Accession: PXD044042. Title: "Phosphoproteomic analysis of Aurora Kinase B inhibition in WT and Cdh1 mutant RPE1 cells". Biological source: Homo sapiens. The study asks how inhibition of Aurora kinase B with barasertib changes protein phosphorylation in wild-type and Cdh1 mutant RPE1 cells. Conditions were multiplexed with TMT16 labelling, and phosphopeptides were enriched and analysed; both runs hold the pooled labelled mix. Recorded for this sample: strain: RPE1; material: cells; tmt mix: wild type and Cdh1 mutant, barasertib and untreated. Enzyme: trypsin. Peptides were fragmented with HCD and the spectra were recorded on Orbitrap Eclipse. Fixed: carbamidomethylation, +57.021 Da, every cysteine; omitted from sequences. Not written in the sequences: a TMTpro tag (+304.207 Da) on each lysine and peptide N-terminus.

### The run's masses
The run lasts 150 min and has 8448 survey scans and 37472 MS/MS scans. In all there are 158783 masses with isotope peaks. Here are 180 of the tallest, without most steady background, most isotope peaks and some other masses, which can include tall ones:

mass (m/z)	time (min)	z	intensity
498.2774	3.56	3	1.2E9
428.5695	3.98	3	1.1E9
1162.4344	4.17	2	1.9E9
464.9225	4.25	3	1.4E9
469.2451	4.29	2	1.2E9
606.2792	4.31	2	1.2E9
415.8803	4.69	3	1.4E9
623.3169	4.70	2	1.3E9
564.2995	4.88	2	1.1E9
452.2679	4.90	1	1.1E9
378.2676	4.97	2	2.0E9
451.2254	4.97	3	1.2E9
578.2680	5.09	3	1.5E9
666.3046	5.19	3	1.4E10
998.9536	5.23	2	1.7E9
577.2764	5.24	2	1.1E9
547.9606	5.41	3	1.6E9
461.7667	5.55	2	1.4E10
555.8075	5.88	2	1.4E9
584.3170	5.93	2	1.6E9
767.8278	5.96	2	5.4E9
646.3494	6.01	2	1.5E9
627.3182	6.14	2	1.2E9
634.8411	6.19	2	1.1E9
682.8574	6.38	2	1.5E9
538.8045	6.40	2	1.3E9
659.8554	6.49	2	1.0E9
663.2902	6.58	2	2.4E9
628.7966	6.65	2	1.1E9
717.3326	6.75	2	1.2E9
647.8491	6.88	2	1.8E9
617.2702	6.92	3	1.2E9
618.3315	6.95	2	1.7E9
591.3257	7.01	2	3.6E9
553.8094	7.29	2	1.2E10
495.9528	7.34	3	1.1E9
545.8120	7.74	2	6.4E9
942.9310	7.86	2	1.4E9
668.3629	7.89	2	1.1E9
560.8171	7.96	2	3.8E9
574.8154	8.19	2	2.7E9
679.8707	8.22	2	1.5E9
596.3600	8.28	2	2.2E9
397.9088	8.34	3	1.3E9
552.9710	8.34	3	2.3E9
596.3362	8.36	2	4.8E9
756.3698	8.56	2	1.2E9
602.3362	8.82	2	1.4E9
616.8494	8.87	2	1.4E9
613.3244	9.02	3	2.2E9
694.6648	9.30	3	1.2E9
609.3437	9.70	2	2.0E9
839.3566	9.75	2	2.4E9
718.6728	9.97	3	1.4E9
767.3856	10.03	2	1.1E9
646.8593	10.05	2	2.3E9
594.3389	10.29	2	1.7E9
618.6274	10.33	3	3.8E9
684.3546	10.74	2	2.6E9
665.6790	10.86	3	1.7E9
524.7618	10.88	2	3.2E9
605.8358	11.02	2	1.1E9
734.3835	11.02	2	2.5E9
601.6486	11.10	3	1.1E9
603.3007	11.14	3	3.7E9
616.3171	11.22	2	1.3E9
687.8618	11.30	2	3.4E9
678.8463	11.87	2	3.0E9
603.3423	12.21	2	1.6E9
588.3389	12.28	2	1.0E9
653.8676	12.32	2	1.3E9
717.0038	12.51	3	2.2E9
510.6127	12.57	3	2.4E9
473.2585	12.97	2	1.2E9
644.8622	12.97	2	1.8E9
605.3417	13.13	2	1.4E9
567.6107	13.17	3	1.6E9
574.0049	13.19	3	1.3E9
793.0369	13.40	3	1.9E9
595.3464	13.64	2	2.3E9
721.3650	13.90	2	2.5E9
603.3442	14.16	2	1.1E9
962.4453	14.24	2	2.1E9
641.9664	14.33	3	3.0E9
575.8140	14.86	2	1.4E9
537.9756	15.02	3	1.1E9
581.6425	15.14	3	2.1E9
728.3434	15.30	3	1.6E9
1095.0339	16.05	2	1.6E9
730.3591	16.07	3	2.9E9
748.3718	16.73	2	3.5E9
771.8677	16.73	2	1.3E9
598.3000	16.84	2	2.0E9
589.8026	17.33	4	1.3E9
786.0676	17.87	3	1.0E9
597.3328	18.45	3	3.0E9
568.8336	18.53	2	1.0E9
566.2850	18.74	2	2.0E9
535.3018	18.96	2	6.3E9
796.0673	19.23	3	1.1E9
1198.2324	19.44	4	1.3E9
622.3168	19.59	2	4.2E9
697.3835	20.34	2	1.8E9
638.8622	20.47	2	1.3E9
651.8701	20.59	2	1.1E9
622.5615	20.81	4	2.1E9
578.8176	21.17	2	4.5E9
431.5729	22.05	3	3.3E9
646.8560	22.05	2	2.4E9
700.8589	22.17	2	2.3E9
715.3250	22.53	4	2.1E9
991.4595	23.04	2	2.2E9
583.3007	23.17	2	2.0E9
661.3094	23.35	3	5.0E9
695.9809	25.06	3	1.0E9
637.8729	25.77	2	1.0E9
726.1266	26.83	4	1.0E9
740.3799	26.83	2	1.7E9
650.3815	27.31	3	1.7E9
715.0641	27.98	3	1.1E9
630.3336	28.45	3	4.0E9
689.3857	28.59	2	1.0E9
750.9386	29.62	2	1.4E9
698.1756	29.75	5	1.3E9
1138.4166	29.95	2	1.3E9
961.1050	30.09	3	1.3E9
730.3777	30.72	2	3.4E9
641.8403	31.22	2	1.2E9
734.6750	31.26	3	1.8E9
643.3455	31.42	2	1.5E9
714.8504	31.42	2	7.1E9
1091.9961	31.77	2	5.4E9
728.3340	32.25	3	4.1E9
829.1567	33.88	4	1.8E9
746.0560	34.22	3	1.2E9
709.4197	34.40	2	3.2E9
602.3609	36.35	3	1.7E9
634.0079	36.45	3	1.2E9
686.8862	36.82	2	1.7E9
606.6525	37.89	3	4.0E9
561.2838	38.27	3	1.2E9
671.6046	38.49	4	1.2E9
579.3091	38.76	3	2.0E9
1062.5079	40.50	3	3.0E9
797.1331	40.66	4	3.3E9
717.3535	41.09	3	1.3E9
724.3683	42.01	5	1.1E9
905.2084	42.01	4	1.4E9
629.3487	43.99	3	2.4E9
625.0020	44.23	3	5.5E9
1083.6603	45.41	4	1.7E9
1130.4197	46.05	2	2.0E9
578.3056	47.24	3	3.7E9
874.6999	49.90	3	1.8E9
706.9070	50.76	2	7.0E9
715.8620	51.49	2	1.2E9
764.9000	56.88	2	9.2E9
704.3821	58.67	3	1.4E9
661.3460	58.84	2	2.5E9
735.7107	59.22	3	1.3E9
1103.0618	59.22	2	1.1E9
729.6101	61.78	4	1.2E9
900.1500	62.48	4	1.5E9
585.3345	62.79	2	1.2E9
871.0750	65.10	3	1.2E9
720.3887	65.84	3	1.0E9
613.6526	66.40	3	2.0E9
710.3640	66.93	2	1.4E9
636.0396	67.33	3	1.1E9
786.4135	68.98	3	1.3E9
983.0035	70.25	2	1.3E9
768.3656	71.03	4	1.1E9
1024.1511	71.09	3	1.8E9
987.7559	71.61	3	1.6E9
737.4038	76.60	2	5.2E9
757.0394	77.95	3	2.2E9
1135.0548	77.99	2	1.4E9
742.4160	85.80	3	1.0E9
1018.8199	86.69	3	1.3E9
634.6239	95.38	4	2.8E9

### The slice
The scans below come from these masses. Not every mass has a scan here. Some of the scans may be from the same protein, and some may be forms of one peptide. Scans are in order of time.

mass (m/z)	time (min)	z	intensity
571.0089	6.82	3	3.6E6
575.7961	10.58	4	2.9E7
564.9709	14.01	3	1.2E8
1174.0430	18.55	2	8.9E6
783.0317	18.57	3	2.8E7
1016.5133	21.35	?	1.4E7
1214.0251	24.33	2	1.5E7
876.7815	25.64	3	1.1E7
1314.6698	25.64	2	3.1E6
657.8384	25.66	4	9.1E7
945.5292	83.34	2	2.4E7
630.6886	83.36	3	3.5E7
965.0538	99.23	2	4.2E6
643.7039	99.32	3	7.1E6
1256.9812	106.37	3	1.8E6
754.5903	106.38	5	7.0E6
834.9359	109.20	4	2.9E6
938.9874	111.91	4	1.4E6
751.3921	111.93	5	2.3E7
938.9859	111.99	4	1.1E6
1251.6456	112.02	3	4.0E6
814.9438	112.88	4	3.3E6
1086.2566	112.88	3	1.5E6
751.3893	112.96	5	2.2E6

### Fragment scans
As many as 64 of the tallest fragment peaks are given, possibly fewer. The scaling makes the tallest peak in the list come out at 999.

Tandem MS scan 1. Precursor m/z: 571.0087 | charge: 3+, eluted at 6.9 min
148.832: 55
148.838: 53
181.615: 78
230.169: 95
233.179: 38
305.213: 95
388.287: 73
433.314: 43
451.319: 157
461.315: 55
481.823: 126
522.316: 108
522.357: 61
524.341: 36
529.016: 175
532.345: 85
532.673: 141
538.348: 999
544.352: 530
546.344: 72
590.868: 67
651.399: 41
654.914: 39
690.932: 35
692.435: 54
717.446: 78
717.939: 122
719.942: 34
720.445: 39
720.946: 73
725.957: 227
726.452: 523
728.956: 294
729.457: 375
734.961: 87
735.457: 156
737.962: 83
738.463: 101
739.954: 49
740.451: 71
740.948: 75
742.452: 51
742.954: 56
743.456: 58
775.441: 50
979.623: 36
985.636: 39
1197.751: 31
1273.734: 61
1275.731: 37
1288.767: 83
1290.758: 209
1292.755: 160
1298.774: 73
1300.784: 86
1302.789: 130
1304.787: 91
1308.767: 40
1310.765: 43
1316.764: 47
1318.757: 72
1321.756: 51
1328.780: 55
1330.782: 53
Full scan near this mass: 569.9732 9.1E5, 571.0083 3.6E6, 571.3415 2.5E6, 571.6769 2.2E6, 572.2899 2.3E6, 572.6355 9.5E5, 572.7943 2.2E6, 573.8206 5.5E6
Peak assignments: none made
Best match: no peptide assigned

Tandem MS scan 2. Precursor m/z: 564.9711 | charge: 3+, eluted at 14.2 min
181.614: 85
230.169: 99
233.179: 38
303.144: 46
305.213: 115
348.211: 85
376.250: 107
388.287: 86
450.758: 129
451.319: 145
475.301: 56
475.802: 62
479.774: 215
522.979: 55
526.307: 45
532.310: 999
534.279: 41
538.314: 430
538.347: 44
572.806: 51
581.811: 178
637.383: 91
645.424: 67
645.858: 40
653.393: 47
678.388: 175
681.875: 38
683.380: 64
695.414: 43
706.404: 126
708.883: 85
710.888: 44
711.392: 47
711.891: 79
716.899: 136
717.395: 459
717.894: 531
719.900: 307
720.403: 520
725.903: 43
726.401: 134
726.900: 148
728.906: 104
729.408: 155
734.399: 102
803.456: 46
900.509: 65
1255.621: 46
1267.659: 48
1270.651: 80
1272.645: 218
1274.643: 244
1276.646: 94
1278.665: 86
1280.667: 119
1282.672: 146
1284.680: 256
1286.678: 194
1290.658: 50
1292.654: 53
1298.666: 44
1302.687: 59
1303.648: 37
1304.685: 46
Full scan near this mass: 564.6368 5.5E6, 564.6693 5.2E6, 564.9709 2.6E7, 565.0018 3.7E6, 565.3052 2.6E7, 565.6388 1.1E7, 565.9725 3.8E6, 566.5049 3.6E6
Peak assignments:
451.319 → y(1) +K
637.383 → y(3) +GE
376.250 → b(1) +A
695.414 → b(3) +YR
348.211 → b(3)++
706.404 → y(4)-H3PO4
803.456 → y(5)-H3PO4
900.509 → y(6)-H3PO4
450.758 → y(6)-H3PO4++
678.388 → b(3)-NH3
479.774 → b(6)-H3PO4++
572.806 → b(8)-H3PO4++
532.310 → prec-H3PO4+++
305.213 → whole tag
Best match: AYRPPS[Phospho]GEK (confidence 99%)
Protein: NK-tumor recognition protein (NKTR, P30414)

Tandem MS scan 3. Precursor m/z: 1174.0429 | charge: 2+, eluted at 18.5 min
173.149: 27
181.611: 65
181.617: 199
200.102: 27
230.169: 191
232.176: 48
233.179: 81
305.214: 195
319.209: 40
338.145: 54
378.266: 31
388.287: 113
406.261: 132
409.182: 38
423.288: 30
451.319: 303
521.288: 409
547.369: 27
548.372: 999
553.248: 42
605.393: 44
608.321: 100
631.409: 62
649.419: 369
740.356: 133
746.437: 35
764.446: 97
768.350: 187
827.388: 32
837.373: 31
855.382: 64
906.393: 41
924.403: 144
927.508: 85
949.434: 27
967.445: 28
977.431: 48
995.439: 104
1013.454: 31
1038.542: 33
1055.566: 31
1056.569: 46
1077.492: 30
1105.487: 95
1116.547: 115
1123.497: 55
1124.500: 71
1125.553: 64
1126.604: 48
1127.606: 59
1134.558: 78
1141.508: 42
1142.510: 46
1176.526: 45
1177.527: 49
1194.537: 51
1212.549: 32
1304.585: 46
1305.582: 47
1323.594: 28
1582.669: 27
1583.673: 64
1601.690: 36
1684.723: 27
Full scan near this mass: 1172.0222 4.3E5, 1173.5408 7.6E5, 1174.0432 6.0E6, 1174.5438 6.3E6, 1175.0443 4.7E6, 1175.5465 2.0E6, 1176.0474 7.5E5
Peak assignments:
451.319 → y(1) +K
548.372 → y(2) +P
649.419 → y(3) +T
764.446 → y(4) +D
927.508 → y(5) +Y
1055.566 → y(6) +Q
1126.604 → y(7) +A
406.261 → b(1) +T
521.288 → b(2) +D
608.321 → b(3) +S
768.350 → b(4) +C
855.382 → b(5) +S
631.409 → y(3)-H2O
746.437 → y(4)-H2O
1038.542 → y(6)-NH3
837.373 → b(5)-H2O
924.403 → b(6)-H3PO4
995.439 → b(7)-H3PO4
1123.497 → b(8)-H3PO4
1194.537 → b(9)-H3PO4
378.266 → a(1)
740.356 → a(4)
827.388 → a(5)
200.102 → internal AQ
305.214 → whole tag
1124.500 → b(8)-H3PO4 13C
1127.606 → y(7) 13C
Best match: TDSCSS[Phospho]AQAQYDTPK (confidence 98%)
Protein: Discoidin, CUB and LCCL domain-containing protein 2 (DCBLD2, Q96PD2)

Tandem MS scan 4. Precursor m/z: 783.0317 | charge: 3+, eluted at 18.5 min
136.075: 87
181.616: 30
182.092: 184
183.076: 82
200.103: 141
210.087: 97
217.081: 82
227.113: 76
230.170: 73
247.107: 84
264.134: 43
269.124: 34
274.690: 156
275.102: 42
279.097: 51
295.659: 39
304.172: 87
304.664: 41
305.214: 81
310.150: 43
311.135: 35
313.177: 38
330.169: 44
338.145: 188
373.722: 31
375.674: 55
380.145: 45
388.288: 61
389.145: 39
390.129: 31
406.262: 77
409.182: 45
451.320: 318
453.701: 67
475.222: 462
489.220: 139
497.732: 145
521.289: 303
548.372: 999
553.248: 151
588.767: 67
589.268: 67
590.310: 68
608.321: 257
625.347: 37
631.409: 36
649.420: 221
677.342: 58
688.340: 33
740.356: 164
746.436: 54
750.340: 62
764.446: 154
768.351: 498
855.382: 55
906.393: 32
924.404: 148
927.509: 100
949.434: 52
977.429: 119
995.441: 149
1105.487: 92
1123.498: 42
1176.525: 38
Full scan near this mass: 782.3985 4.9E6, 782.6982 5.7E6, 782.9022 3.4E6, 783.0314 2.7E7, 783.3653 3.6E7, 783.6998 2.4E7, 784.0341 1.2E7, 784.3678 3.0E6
The same neutral mass as scan 3, at another charge and at about the same time. Shared peaks include that scan's b(3), b(4), b(5), y(1), y(2), y(3), y(4) and y(5).
Peak assignments:
451.320 → y(1) +K
548.372 → y(2) +P
274.690 → y(2)++
649.420 → y(3) +T
764.446 → y(4) +D
927.509 → y(5) +Y
406.262 → b(1) +T
521.289 → b(2) +D
608.321 → b(3) +S
768.351 → b(4) +C
855.382 → b(5) +S
631.409 → y(3)-H2O
746.436 → y(4)-H2O
373.722 → y(4)-H2O++
590.310 → b(3)-H2O
750.340 → b(4)-H2O
924.404 → b(6)-H3PO4
995.441 → b(7)-H3PO4
1123.498 → b(8)-H3PO4
740.356 → a(4)
200.103 → internal AQ
217.081 → internal DT
279.097 → internal YD
380.145 → internal YDT
136.075 → imm Y
305.214 → whole tag
Best match: TDSCSS[Phospho]AQAQYDTPK (confidence 98%)
Protein: Discoidin, CUB and LCCL domain-containing protein 2 (DCBLD2, Q96PD2)

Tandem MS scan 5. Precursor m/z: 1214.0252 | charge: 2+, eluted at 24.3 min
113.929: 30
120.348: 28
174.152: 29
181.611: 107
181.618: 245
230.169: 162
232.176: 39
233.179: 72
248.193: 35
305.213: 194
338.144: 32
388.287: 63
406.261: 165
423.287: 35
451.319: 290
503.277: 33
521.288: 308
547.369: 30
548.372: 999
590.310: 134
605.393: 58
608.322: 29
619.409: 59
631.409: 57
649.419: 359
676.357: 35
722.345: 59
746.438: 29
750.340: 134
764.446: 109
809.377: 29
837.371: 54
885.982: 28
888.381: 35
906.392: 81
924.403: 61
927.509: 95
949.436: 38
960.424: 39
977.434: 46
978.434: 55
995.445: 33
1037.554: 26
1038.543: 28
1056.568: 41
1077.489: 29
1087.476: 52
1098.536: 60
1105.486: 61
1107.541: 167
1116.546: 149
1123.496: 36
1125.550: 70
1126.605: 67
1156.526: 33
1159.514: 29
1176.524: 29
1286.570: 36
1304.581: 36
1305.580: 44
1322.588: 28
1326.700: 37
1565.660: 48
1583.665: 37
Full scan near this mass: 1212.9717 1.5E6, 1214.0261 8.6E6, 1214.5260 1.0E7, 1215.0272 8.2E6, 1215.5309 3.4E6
Compared with scan 4, the neutral mass is about 79.96 Da heavier. Shared peaks include that scan's b(1), b(2), b(3), y(1), y(2), y(3), y(4) and y(5).
Peak assignments:
451.319 → y(1) +K
548.372 → y(2) +P
649.419 → y(3) +T
764.446 → y(4) +D
927.509 → y(5) +Y
1126.605 → y(7) +AQ
406.261 → b(1) +T
521.288 → b(2) +D
608.322 → b(3) +S
631.409 → y(3)-H2O
746.438 → y(4)-H2O
1037.554 → y(6)-H2O
1038.543 → y(6)-NH3
503.277 → b(2)-H2O
590.310 → b(3)-H2O
750.340 → b(4)-H2O
837.371 → b(5)-H3PO4
305.213 → whole tag
Best match: TDSCS[Phospho]S[Phospho]AQAQYDTPK (confidence 75%) or TDS[Phospho]CSS[Phospho]AQAQYDTPK (confidence 20%)
Protein: Discoidin, CUB and LCCL domain-containing protein 2 (DCBLD2, Q96PD2)

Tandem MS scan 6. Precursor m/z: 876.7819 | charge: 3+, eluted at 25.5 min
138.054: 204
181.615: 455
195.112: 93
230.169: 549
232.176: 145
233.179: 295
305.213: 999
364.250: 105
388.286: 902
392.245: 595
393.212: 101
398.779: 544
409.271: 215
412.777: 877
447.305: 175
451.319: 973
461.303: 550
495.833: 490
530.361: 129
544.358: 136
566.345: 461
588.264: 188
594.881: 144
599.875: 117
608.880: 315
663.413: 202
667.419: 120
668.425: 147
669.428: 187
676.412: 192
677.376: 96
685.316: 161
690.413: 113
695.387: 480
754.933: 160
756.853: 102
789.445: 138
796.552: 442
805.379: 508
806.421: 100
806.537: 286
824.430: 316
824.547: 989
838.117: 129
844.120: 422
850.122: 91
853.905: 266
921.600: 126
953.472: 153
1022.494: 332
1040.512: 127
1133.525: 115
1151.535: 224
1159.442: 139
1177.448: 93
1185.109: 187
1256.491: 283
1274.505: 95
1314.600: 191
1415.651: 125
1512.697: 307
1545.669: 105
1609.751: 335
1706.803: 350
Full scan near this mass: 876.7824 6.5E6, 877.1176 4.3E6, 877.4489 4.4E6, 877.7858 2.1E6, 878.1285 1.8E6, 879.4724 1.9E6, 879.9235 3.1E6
Peak assignments:
451.319 → y(1) +K
566.345 → y(2) +D
695.387 → y(3) +E
824.430 → y(4) +E
953.472 → y(5) +E
392.245 → b(1) +S
824.547 → b(2) +K
412.777 → b(2)++
921.600 → b(3) +P
461.303 → b(3)++
608.880 → b(6)++ +PPT
690.413 → b(7)++ +Y
754.933 → b(8)++ +E
677.376 → y(3)-H2O
806.421 → y(4)-H2O
1022.494 → y(6)-H3PO4
1151.535 → y(7)-H3PO4
1314.600 → y(8)-H3PO4
1415.651 → y(9)-H3PO4
1512.697 → y(10)-H3PO4
756.853 → y(10)-H3PO4++
1609.751 → y(11)-H3PO4
805.379 → y(11)-H3PO4++
1706.803 → y(12)-H3PO4
853.905 → y(12)-H3PO4++
806.537 → b(2)-H2O
599.875 → b(6)-H2O++
789.445 → b(9)-H3PO4++
1040.512 → b(13)-H3PO4++
364.250 → a(1)
796.552 → a(2)
844.120 → prec-H3PO4+++
195.112 → internal PP
393.212 → internal PPPT
530.361 → internal KP
588.264 → internal PPTYE
685.316 → internal PPPTYE
305.213 → whole tag
Best match: SKPPPTYES[Phospho]EEEDK (confidence 99%)
Protein: Bromodomain-containing protein 4 (BRD4, O60885)

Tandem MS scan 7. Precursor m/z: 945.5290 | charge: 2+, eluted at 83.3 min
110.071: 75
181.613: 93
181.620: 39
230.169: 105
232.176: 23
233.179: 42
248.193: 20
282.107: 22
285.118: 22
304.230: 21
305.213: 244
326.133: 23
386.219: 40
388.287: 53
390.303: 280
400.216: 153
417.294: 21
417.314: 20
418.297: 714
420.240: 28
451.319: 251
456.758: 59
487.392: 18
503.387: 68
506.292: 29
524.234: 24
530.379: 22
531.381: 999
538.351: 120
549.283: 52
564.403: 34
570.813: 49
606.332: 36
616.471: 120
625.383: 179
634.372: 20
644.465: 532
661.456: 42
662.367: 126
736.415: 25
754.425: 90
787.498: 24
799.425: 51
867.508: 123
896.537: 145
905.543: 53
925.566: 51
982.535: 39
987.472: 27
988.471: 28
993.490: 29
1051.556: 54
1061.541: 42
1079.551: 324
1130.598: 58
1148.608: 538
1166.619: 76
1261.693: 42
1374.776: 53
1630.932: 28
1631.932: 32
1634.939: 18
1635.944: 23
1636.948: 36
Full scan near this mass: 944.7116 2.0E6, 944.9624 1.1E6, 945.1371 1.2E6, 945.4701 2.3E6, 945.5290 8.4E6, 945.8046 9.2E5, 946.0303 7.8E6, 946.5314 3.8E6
Peak assignments:
451.319 → y(1) +K
538.351 → y(2) +S
625.383 → y(3) +S
754.425 → y(4) +E
867.508 → y(5) +I
982.535 → y(6) +D
418.297 → b(1) +I
531.381 → b(2) +L
644.465 → b(3) +I
736.415 → y(4)-H2O
1051.556 → y(7)-H3PO4
1148.608 → y(8)-H3PO4
1261.693 → y(9)-H3PO4
1374.776 → y(10)-H3PO4
925.566 → b(6)-H3PO4
390.303 → a(1)
503.387 → a(2)
616.471 → a(3)
896.537 → prec-H3PO4++
305.213 → whole tag
Best match: ILIPS[Phospho]DIESSK (confidence 99%)
Protein: NK-tumor recognition protein (NKTR, P30414)

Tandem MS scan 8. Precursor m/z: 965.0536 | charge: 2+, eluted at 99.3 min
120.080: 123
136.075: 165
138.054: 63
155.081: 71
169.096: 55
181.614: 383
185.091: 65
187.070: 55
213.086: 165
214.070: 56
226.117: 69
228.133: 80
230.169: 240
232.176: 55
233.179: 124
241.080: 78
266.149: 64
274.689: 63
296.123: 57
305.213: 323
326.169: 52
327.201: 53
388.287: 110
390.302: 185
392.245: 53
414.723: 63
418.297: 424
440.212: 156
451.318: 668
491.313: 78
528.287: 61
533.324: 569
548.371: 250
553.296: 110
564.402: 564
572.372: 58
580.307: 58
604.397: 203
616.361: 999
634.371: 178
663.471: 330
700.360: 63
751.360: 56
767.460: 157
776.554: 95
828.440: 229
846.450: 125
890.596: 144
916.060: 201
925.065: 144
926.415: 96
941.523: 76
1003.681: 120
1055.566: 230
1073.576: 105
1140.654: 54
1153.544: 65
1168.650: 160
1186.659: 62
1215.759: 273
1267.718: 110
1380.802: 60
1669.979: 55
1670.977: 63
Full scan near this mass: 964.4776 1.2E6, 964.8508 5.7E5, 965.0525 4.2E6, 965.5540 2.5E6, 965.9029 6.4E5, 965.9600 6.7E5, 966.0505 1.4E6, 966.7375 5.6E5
Peak assignments:
451.318 → y(1) +K
564.402 → y(2) +L
663.471 → y(3) +V
776.554 → y(4) +I
890.596 → y(5) +N
1003.681 → y(6) +I
1215.759 → y(8) +PD
418.297 → b(1) +L
533.324 → b(2) +D
926.415 → b(5) +T[Phospho]PD
1153.544 → b(7) +IN
616.361 → b(3)-H3PO4
828.440 → b(5)-H3PO4
941.523 → b(6)-H3PO4
1055.566 → b(7)-H3PO4
1168.650 → b(8)-H3PO4
1267.718 → b(9)-H3PO4
1380.802 → b(10)-H3PO4
390.302 → a(1)
916.060 → prec-H3PO4++
185.091 → internal PD-CO
213.086 → internal PD
228.133 → internal IN
326.169 → internal PDI
327.201 → internal NIV
440.212 → internal PDIN
553.296 → internal PDINI
305.213 → whole tag
Best match: LDT[Phospho]PDINIVLK (confidence 99%)
Protein: NK-tumor recognition protein (NKTR, P30414)

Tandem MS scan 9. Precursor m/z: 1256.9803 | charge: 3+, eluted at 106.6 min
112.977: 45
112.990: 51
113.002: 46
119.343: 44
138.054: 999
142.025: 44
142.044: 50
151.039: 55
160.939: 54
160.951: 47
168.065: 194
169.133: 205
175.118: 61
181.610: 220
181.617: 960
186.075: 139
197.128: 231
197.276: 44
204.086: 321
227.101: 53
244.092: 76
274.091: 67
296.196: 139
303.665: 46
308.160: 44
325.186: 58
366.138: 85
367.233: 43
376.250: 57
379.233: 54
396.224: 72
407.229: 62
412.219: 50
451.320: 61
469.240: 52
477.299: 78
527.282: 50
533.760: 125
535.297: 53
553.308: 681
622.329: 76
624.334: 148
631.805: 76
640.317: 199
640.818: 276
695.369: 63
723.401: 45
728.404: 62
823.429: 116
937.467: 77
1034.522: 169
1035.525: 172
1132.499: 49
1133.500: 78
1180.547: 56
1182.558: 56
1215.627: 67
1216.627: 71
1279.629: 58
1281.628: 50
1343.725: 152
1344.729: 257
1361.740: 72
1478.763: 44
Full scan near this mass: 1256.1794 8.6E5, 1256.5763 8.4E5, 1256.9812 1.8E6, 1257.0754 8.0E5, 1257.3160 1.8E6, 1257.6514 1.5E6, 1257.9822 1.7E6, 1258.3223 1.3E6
Peak assignments:
175.118 → y(1) +R
553.308 → y(5)
1132.499 → y(10)
376.250 → b(1) +A
477.299 → b(2) +T
624.334 → b(3) +M[Oxidation]
695.369 → b(4) +A
823.429 → b(5) +Q
937.467 → b(6) +N
1180.547 → b(8) +EN
1279.629 → b(9) +V
535.297 → y(5)-H2O
622.329 → y(6)-H3PO4
469.240 → y(9)-H3PO4++
1034.522 → y(10)-H3PO4
1343.725 → y(13)-H3PO4
1215.627 → b(9)-CH4SO
296.196 → internal PVV
325.186 → internal VQP
367.233 → internal PVVA
1035.525 → y(10)-H3PO4 13C
1216.627 → b(9)-CH4SO 13C
Best match: ATM[Oxidation]AQNENVVVQPVVAENIPVIPLSDS[Phospho]PPPSR (confidence 85%)
Protein: NK-tumor recognition protein (NKTR, P30414)

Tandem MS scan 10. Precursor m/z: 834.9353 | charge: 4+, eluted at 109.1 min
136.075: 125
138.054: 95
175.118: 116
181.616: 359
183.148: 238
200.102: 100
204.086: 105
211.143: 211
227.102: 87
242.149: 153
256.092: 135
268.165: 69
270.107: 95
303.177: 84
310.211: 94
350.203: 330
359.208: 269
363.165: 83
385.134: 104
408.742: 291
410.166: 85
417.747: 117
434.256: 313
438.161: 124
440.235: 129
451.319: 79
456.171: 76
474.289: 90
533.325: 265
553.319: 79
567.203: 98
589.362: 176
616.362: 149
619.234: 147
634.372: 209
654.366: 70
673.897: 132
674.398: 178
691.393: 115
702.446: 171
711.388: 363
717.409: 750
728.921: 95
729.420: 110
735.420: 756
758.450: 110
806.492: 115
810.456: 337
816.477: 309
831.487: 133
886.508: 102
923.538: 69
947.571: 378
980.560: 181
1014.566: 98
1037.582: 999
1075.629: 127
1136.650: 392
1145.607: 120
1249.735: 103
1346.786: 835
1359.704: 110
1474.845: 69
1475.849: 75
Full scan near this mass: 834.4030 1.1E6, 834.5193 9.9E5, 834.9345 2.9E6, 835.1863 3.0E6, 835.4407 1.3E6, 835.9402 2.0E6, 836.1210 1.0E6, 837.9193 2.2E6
Peak assignments:
175.118 → y(1) +R
303.177 → y(2) +Q
440.235 → y(3) +H
553.319 → y(4) +L
654.366 → y(5) +T
711.388 → y(6) +G
810.456 → y(7) +V
923.538 → y(8) +I
980.560 → y(9) +G
1037.582 → y(10) +G
1136.650 → y(11) +V
1249.735 → y(12) +L
1346.786 → y(13) +P
673.897 → y(13)++
1474.845 → y(14) +Q
434.256 → b(1) +E
533.325 → b(2) +V
634.372 → b(3) +T
735.420 → b(4) +T
947.571 → b(6) +VL
1075.629 → b(7) +Q
728.921 → y(14)-H2O++
729.420 → y(14)-NH3++
616.362 → b(3)-H2O
717.409 → b(4)-H2O
816.477 → b(5)-H2O
183.148 → internal PL-CO
200.102 → internal QA
211.143 → internal PL
242.149 → internal LQ
310.211 → internal PLV
363.165 → internal YAQ
136.075 → imm Y
674.398 → y(13)++ 13C
1475.849 → y(14) 13C
Best match: EVTTVLQADS[Phospho]AEYAQPLVGGIVGTLHQR (confidence 60%) or EVTTVLQADSAEY[Phospho]AQPLVGGIVGTLHQR (confidence 40%)
Protein: Discoidin, CUB and LCCL domain-containing protein 2 (DCBLD2, Q96PD2)

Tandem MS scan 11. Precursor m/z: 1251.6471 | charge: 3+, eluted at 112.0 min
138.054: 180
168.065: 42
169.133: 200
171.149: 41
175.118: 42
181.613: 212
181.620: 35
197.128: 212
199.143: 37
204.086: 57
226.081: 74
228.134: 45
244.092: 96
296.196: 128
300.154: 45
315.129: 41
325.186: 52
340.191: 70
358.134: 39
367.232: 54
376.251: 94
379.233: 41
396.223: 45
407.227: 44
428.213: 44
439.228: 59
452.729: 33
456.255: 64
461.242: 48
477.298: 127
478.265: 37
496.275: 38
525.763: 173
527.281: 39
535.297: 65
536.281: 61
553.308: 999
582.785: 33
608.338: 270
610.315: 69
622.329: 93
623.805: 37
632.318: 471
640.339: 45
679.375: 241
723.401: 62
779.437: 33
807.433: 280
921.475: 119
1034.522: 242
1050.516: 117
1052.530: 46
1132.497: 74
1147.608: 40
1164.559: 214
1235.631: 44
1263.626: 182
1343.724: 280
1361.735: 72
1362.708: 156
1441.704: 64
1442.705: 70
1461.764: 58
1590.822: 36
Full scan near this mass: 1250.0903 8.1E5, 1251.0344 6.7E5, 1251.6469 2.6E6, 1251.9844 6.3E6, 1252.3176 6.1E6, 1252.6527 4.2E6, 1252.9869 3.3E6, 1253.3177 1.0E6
Compared with scan 9, this peptide measures about 16.00 Da lighter. Shared peaks include scan 9's b(1), b(2), y(1), y(5) and y(10). Shifted by that mass: scan 9's b(3) to 608.338, b(4) to 679.375, b(5) to 807.433, b(6) to 921.475, b(8) to 1164.559.
Peak assignments:
175.118 → y(1) +R
456.255 → y(4) +PPS
553.308 → y(5) +P
1132.497 → y(10)
1441.704 → y(13) +PVI
376.251 → b(1) +A
477.298 → b(2) +T
608.338 → b(3) +M
679.375 → b(4) +A
807.433 → b(5) +Q
921.475 → b(6) +N
1050.516 → b(7) +E
1164.559 → b(8) +N
1263.626 → b(9) +V
1362.708 → b(10) +V
1461.764 → b(11) +V
439.228 → y(4)-NH3
535.297 → y(5)-H2O
536.281 → y(5)-NH3
622.329 → y(6)-H3PO4
1034.522 → y(10)-H3PO4
1147.608 → y(11)-H3PO4
1343.724 → y(13)-H3PO4
779.437 → a(5)
1235.631 → a(9)
169.133 → internal PV-CO
171.149 → internal VV-CO
197.128 → internal PV
199.143 → internal VV
226.081 → internal NE-H2O
228.134 → internal VQ
244.092 → internal NE
296.196 → internal PVV
300.154 → internal VAE
315.129 → internal AEN
325.186 → internal VQP
358.134 → internal NEN
367.232 → internal PVVA
428.213 → internal AENI
496.275 → internal PVVAE
610.315 → internal PVVAEN
1442.705 → y(13) 13C
Best match: ATMAQNENVVVQPVVAENIPVIPLSDS[Phospho]PPPSR (confidence 50%) or ATMAQNENVVVQPVVAENIPVIPLS[Phospho]DSPPPSR (confidence 45%)
Protein: NK-tumor recognition protein (NKTR, P30414)

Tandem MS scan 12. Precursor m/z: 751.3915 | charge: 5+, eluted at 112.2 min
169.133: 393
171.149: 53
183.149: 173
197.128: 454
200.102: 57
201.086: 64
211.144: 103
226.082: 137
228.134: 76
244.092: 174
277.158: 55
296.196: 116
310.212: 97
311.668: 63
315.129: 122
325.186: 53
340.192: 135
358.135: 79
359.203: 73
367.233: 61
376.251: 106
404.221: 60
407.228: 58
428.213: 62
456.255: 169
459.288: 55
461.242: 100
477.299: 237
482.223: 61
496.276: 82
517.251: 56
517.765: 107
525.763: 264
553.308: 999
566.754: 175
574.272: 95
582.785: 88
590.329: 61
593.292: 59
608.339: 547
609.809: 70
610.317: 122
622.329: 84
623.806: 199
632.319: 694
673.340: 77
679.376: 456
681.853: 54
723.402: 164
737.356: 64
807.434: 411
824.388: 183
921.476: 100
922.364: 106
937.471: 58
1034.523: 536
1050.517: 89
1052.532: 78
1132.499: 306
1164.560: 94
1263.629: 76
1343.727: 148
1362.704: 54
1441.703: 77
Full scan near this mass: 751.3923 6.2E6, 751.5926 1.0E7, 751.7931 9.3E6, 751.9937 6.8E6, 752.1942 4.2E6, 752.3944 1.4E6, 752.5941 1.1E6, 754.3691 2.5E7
Compared with scan 9, this peptide measures about 16.00 Da lighter. Shared peaks include scan 9's b(1), b(2), y(5) and y(10). Moved by the same mass: scan 9's b(3) to 608.339, b(4) to 679.376, b(5) to 807.434, b(6) to 921.476, b(8) to 1164.560.
Peak assignments:
359.203 → y(3) +PSR
456.255 → y(4) +P
553.308 → y(5) +P
277.158 → y(5)++
922.364 → y(8) +SDS[Phospho]
1132.499 → y(10) +PL
566.754 → y(10)++
1441.703 → y(13) +PVI
376.251 → b(1) +A
477.299 → b(2) +T
608.339 → b(3) +M
679.376 → b(4) +A
807.434 → b(5) +Q
921.476 → b(6) +N
1050.517 → b(7) +E
1164.560 → b(8) +N
1263.629 → b(9) +V
1362.704 → b(10) +V
622.329 → y(6)-H3PO4
311.668 → y(6)-H3PO4++
737.356 → y(7)-H3PO4
824.388 → y(8)-H3PO4
937.471 → y(9)-H3PO4
1034.523 → y(10)-H3PO4
517.765 → y(10)-H3PO4++
1343.727 → y(13)-H3PO4
459.288 → b(2)-H2O
590.329 → b(3)-H2O
169.133 → internal PV-CO
183.149 → internal IP-CO
197.128 → internal PV
200.102 → internal AQ
201.086 → internal AE
211.144 → internal IP
226.082 → internal NE-H2O
228.134 → internal VQ
244.092 → internal NE
296.196 → internal PVV
310.212 → internal IPV
315.129 → internal AEN
325.186 → internal VQP
358.135 → internal NEN
367.233 → internal PVVA
428.213 → internal AENI
496.276 → internal PVVAE
610.317 → internal PVVAEN
Best match: ATMAQNENVVVQPVVAENIPVIPLSDS[Phospho]PPPSR (confidence 99%)
Protein: NK-tumor recognition protein (NKTR, P30414)

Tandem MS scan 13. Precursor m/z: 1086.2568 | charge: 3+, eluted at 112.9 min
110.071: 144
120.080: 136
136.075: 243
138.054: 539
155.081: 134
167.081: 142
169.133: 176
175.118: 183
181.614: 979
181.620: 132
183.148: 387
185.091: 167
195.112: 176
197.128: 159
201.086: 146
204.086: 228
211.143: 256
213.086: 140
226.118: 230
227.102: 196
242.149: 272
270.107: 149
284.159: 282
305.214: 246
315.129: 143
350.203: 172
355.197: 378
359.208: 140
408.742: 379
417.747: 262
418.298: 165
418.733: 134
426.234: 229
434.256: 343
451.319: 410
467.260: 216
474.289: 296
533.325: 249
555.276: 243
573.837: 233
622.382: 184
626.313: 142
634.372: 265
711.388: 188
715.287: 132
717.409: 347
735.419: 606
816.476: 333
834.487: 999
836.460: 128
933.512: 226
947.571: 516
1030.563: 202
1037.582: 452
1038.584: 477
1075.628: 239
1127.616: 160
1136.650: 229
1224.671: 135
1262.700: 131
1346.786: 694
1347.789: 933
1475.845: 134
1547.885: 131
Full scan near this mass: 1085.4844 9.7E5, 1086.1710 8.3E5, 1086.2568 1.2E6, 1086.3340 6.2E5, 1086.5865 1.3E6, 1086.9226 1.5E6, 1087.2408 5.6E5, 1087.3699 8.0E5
Peak assignments:
175.118 → y(1) +R
711.388 → y(6)
1037.582 → y(10)
1136.650 → y(11) +V
1346.786 → y(13) +PL
434.256 → b(1) +E
533.325 → b(2) +V
634.372 → b(3) +T
735.419 → b(4) +T
834.487 → b(5) +V
947.571 → b(6) +L
1075.628 → b(7) +Q
717.409 → b(4)-H2O
816.476 → b(5)-H2O
315.129 → internal QAD
110.071 → imm H
136.075 → imm Y
305.214 → whole tag
1038.584 → y(10) 13C
1347.789 → y(13) 13C
Best match: EVTTVLQADSAEYAQPLVGGIVGTLHQR (confidence 90%)
Protein: Discoidin, CUB and LCCL domain-containing protein 2 (DCBLD2, Q96PD2)

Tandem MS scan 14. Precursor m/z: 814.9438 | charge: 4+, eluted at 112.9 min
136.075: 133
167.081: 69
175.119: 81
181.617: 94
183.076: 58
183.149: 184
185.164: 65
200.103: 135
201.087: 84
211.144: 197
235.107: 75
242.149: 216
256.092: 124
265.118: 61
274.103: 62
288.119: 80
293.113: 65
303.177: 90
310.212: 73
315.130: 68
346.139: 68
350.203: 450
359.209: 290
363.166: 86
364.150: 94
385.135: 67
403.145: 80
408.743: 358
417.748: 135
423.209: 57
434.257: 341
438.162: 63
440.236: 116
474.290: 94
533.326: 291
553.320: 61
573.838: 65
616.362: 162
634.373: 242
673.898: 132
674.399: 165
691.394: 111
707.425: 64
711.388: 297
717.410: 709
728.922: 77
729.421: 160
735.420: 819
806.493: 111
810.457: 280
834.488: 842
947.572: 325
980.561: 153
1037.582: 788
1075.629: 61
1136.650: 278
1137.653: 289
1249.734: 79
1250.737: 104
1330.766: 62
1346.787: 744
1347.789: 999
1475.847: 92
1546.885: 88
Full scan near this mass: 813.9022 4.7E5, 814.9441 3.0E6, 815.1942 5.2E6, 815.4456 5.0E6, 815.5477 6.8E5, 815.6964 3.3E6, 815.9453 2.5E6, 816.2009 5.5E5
Same neutral mass as scan 13, at another charge and at about the same time. The peaks in common include that scan's b(5), b(6), b(7), y(1), y(6), y(10), y(11) and y(13).
Peak assignments:
175.119 → y(1) +R
303.177 → y(2) +Q
440.236 → y(3) +H
553.320 → y(4) +L
711.388 → y(6) +GT
810.457 → y(7) +V
980.561 → y(9) +GI
1037.582 → y(10) +G
1136.650 → y(11) +V
1249.734 → y(12) +L
1346.787 → y(13) +P
673.898 → y(13)++
434.257 → b(1) +E
533.326 → b(2) +V
634.373 → b(3) +T
735.420 → b(4) +T
834.488 → b(5) +V
947.572 → b(6) +L
1075.629 → b(7) +Q
423.209 → y(3)-NH3
728.922 → y(14)-H2O++
616.362 → b(3)-H2O
717.410 → b(4)-H2O
707.425 → a(4)
806.493 → a(5)
183.076 → internal AE-H2O
183.149 → internal PL-CO
200.103 → internal QA
201.087 → internal AE
211.144 → internal PL
235.107 → internal YA
242.149 → internal LQ
256.092 → internal ADS-H2O
265.118 → internal EY-CO
274.103 → internal ADS
288.119 → internal SAE
293.113 → internal EY
310.212 → internal PLV
315.130 → internal QAD
346.139 → internal AEY-H2O
363.166 → internal YAQ
364.150 → internal AEY
403.145 → internal DSAE
136.075 → imm Y
674.399 → y(13)++ 13C
1137.653 → y(11) 13C
1250.737 → y(12) 13C
1347.789 → y(13) 13C
Best match: EVTTVLQADSAEYAQPLVGGIVGTLHQR (confidence 99%)
Protein: Discoidin, CUB and LCCL domain-containing protein 2 (DCBLD2, Q96PD2)

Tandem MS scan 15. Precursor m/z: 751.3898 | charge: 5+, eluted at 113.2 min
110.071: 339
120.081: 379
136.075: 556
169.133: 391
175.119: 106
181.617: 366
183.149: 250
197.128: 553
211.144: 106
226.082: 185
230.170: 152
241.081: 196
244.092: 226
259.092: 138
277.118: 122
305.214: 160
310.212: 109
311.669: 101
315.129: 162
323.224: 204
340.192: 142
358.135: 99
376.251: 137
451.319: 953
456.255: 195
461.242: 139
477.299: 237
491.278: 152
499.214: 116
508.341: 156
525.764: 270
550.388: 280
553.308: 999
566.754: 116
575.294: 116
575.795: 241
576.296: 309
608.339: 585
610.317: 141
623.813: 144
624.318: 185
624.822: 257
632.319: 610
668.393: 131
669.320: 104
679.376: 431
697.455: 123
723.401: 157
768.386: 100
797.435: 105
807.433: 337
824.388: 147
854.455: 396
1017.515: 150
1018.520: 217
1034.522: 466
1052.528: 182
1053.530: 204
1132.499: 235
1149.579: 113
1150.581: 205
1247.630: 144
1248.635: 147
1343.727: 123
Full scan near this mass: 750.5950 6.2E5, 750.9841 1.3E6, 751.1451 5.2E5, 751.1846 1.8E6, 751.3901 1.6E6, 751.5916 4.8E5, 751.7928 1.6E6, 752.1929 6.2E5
Same precursor as scan 12. Shared peaks include that scan's b(2), b(3), b(4), b(5), y(4), y(5), y(10) and y(10)++.
Peak assignments:
175.119 → y(1) +R
456.255 → y(4) +PPS
553.308 → y(5) +P
1132.499 → y(10)
566.754 → y(10)++
376.251 → b(1) +A
477.299 → b(2) +T
608.339 → b(3) +M
679.376 → b(4) +A
807.433 → b(5) +Q
311.669 → y(6)-H3PO4++
824.388 → y(8)-H3PO4
1034.522 → y(10)-H3PO4
1343.727 → y(13)-H3PO4
310.212 → internal IPV
315.129 → internal AEN
358.135 → internal NEN
610.317 → internal PVVAEN
305.214 → whole tag
Best match: ATMAQNENVVVQPVVAENIPVIPLSDS[Phospho]PPPSR (confidence 85%)
Protein: NK-tumor recognition protein (NKTR, P30414)

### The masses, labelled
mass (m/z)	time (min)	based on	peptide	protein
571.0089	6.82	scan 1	unknown	-
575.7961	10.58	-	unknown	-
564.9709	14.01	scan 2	AYRPPS[Phospho]GEK	NKTR
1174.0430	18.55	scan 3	TDSCSS[Phospho]AQAQYDTPK	DCBLD2
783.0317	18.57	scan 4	TDSCSS[Phospho]AQAQYDTPK	DCBLD2
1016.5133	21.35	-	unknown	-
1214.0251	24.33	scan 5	TDSCS[Phospho]S[Phospho]AQAQYDTPK (site uncertain)	DCBLD2
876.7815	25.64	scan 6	SKPPPTYES[Phospho]EEEDK	BRD4
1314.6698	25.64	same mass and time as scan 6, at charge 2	SKPPPTYES[Phospho]EEEDK	BRD4
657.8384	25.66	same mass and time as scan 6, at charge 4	SKPPPTYES[Phospho]EEEDK	BRD4
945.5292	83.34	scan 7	ILIPS[Phospho]DIESSK	NKTR
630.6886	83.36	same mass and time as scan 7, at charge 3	ILIPS[Phospho]DIESSK	NKTR
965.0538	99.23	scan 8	LDT[Phospho]PDINIVLK	NKTR
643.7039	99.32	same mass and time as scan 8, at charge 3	LDT[Phospho]PDINIVLK	NKTR
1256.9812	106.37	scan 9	ATM[Oxidation]AQNENVVVQPVVAENIPVIPLSDS[Phospho]PPPSR	NKTR
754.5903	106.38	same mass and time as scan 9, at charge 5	ATM[Oxidation]AQNENVVVQPVVAENIPVIPLSDS[Phospho]PPPSR	NKTR
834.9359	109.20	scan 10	EVTTVLQADS[Phospho]AEYAQPLVGGIVGTLHQR (site uncertain)	DCBLD2
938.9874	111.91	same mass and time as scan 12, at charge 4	ATMAQNENVVVQPVVAENIPVIPLSDS[Phospho]PPPSR	NKTR
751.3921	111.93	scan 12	ATMAQNENVVVQPVVAENIPVIPLSDS[Phospho]PPPSR	NKTR
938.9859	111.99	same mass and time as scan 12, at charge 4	ATMAQNENVVVQPVVAENIPVIPLSDS[Phospho]PPPSR	NKTR
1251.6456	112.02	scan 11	ATMAQNENVVVQPVVAENIPVIPLSDS[Phospho]PPPSR (site uncertain)	NKTR
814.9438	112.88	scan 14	EVTTVLQADSAEYAQPLVGGIVGTLHQR	DCBLD2
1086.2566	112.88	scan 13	EVTTVLQADSAEYAQPLVGGIVGTLHQR	DCBLD2
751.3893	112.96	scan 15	ATMAQNENVVVQPVVAENIPVIPLSDS[Phospho]PPPSR	NKTR

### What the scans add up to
- Scans 2, 7, 8, 9, 11, 12 and 15: 4 peptides of NK-tumor recognition protein (NKTR, P30414). These scans cover residues 374-382, 459-469, 587-618 and 1153-1163 of its 1462 residues.
- Scans 3, 4, 5, 10, 13 and 14: 2 peptides of Discoidin, CUB and LCCL domain-containing protein 2 (DCBLD2, Q96PD2). These scans cover residues 609-636 and 722-736 of its 775 residues.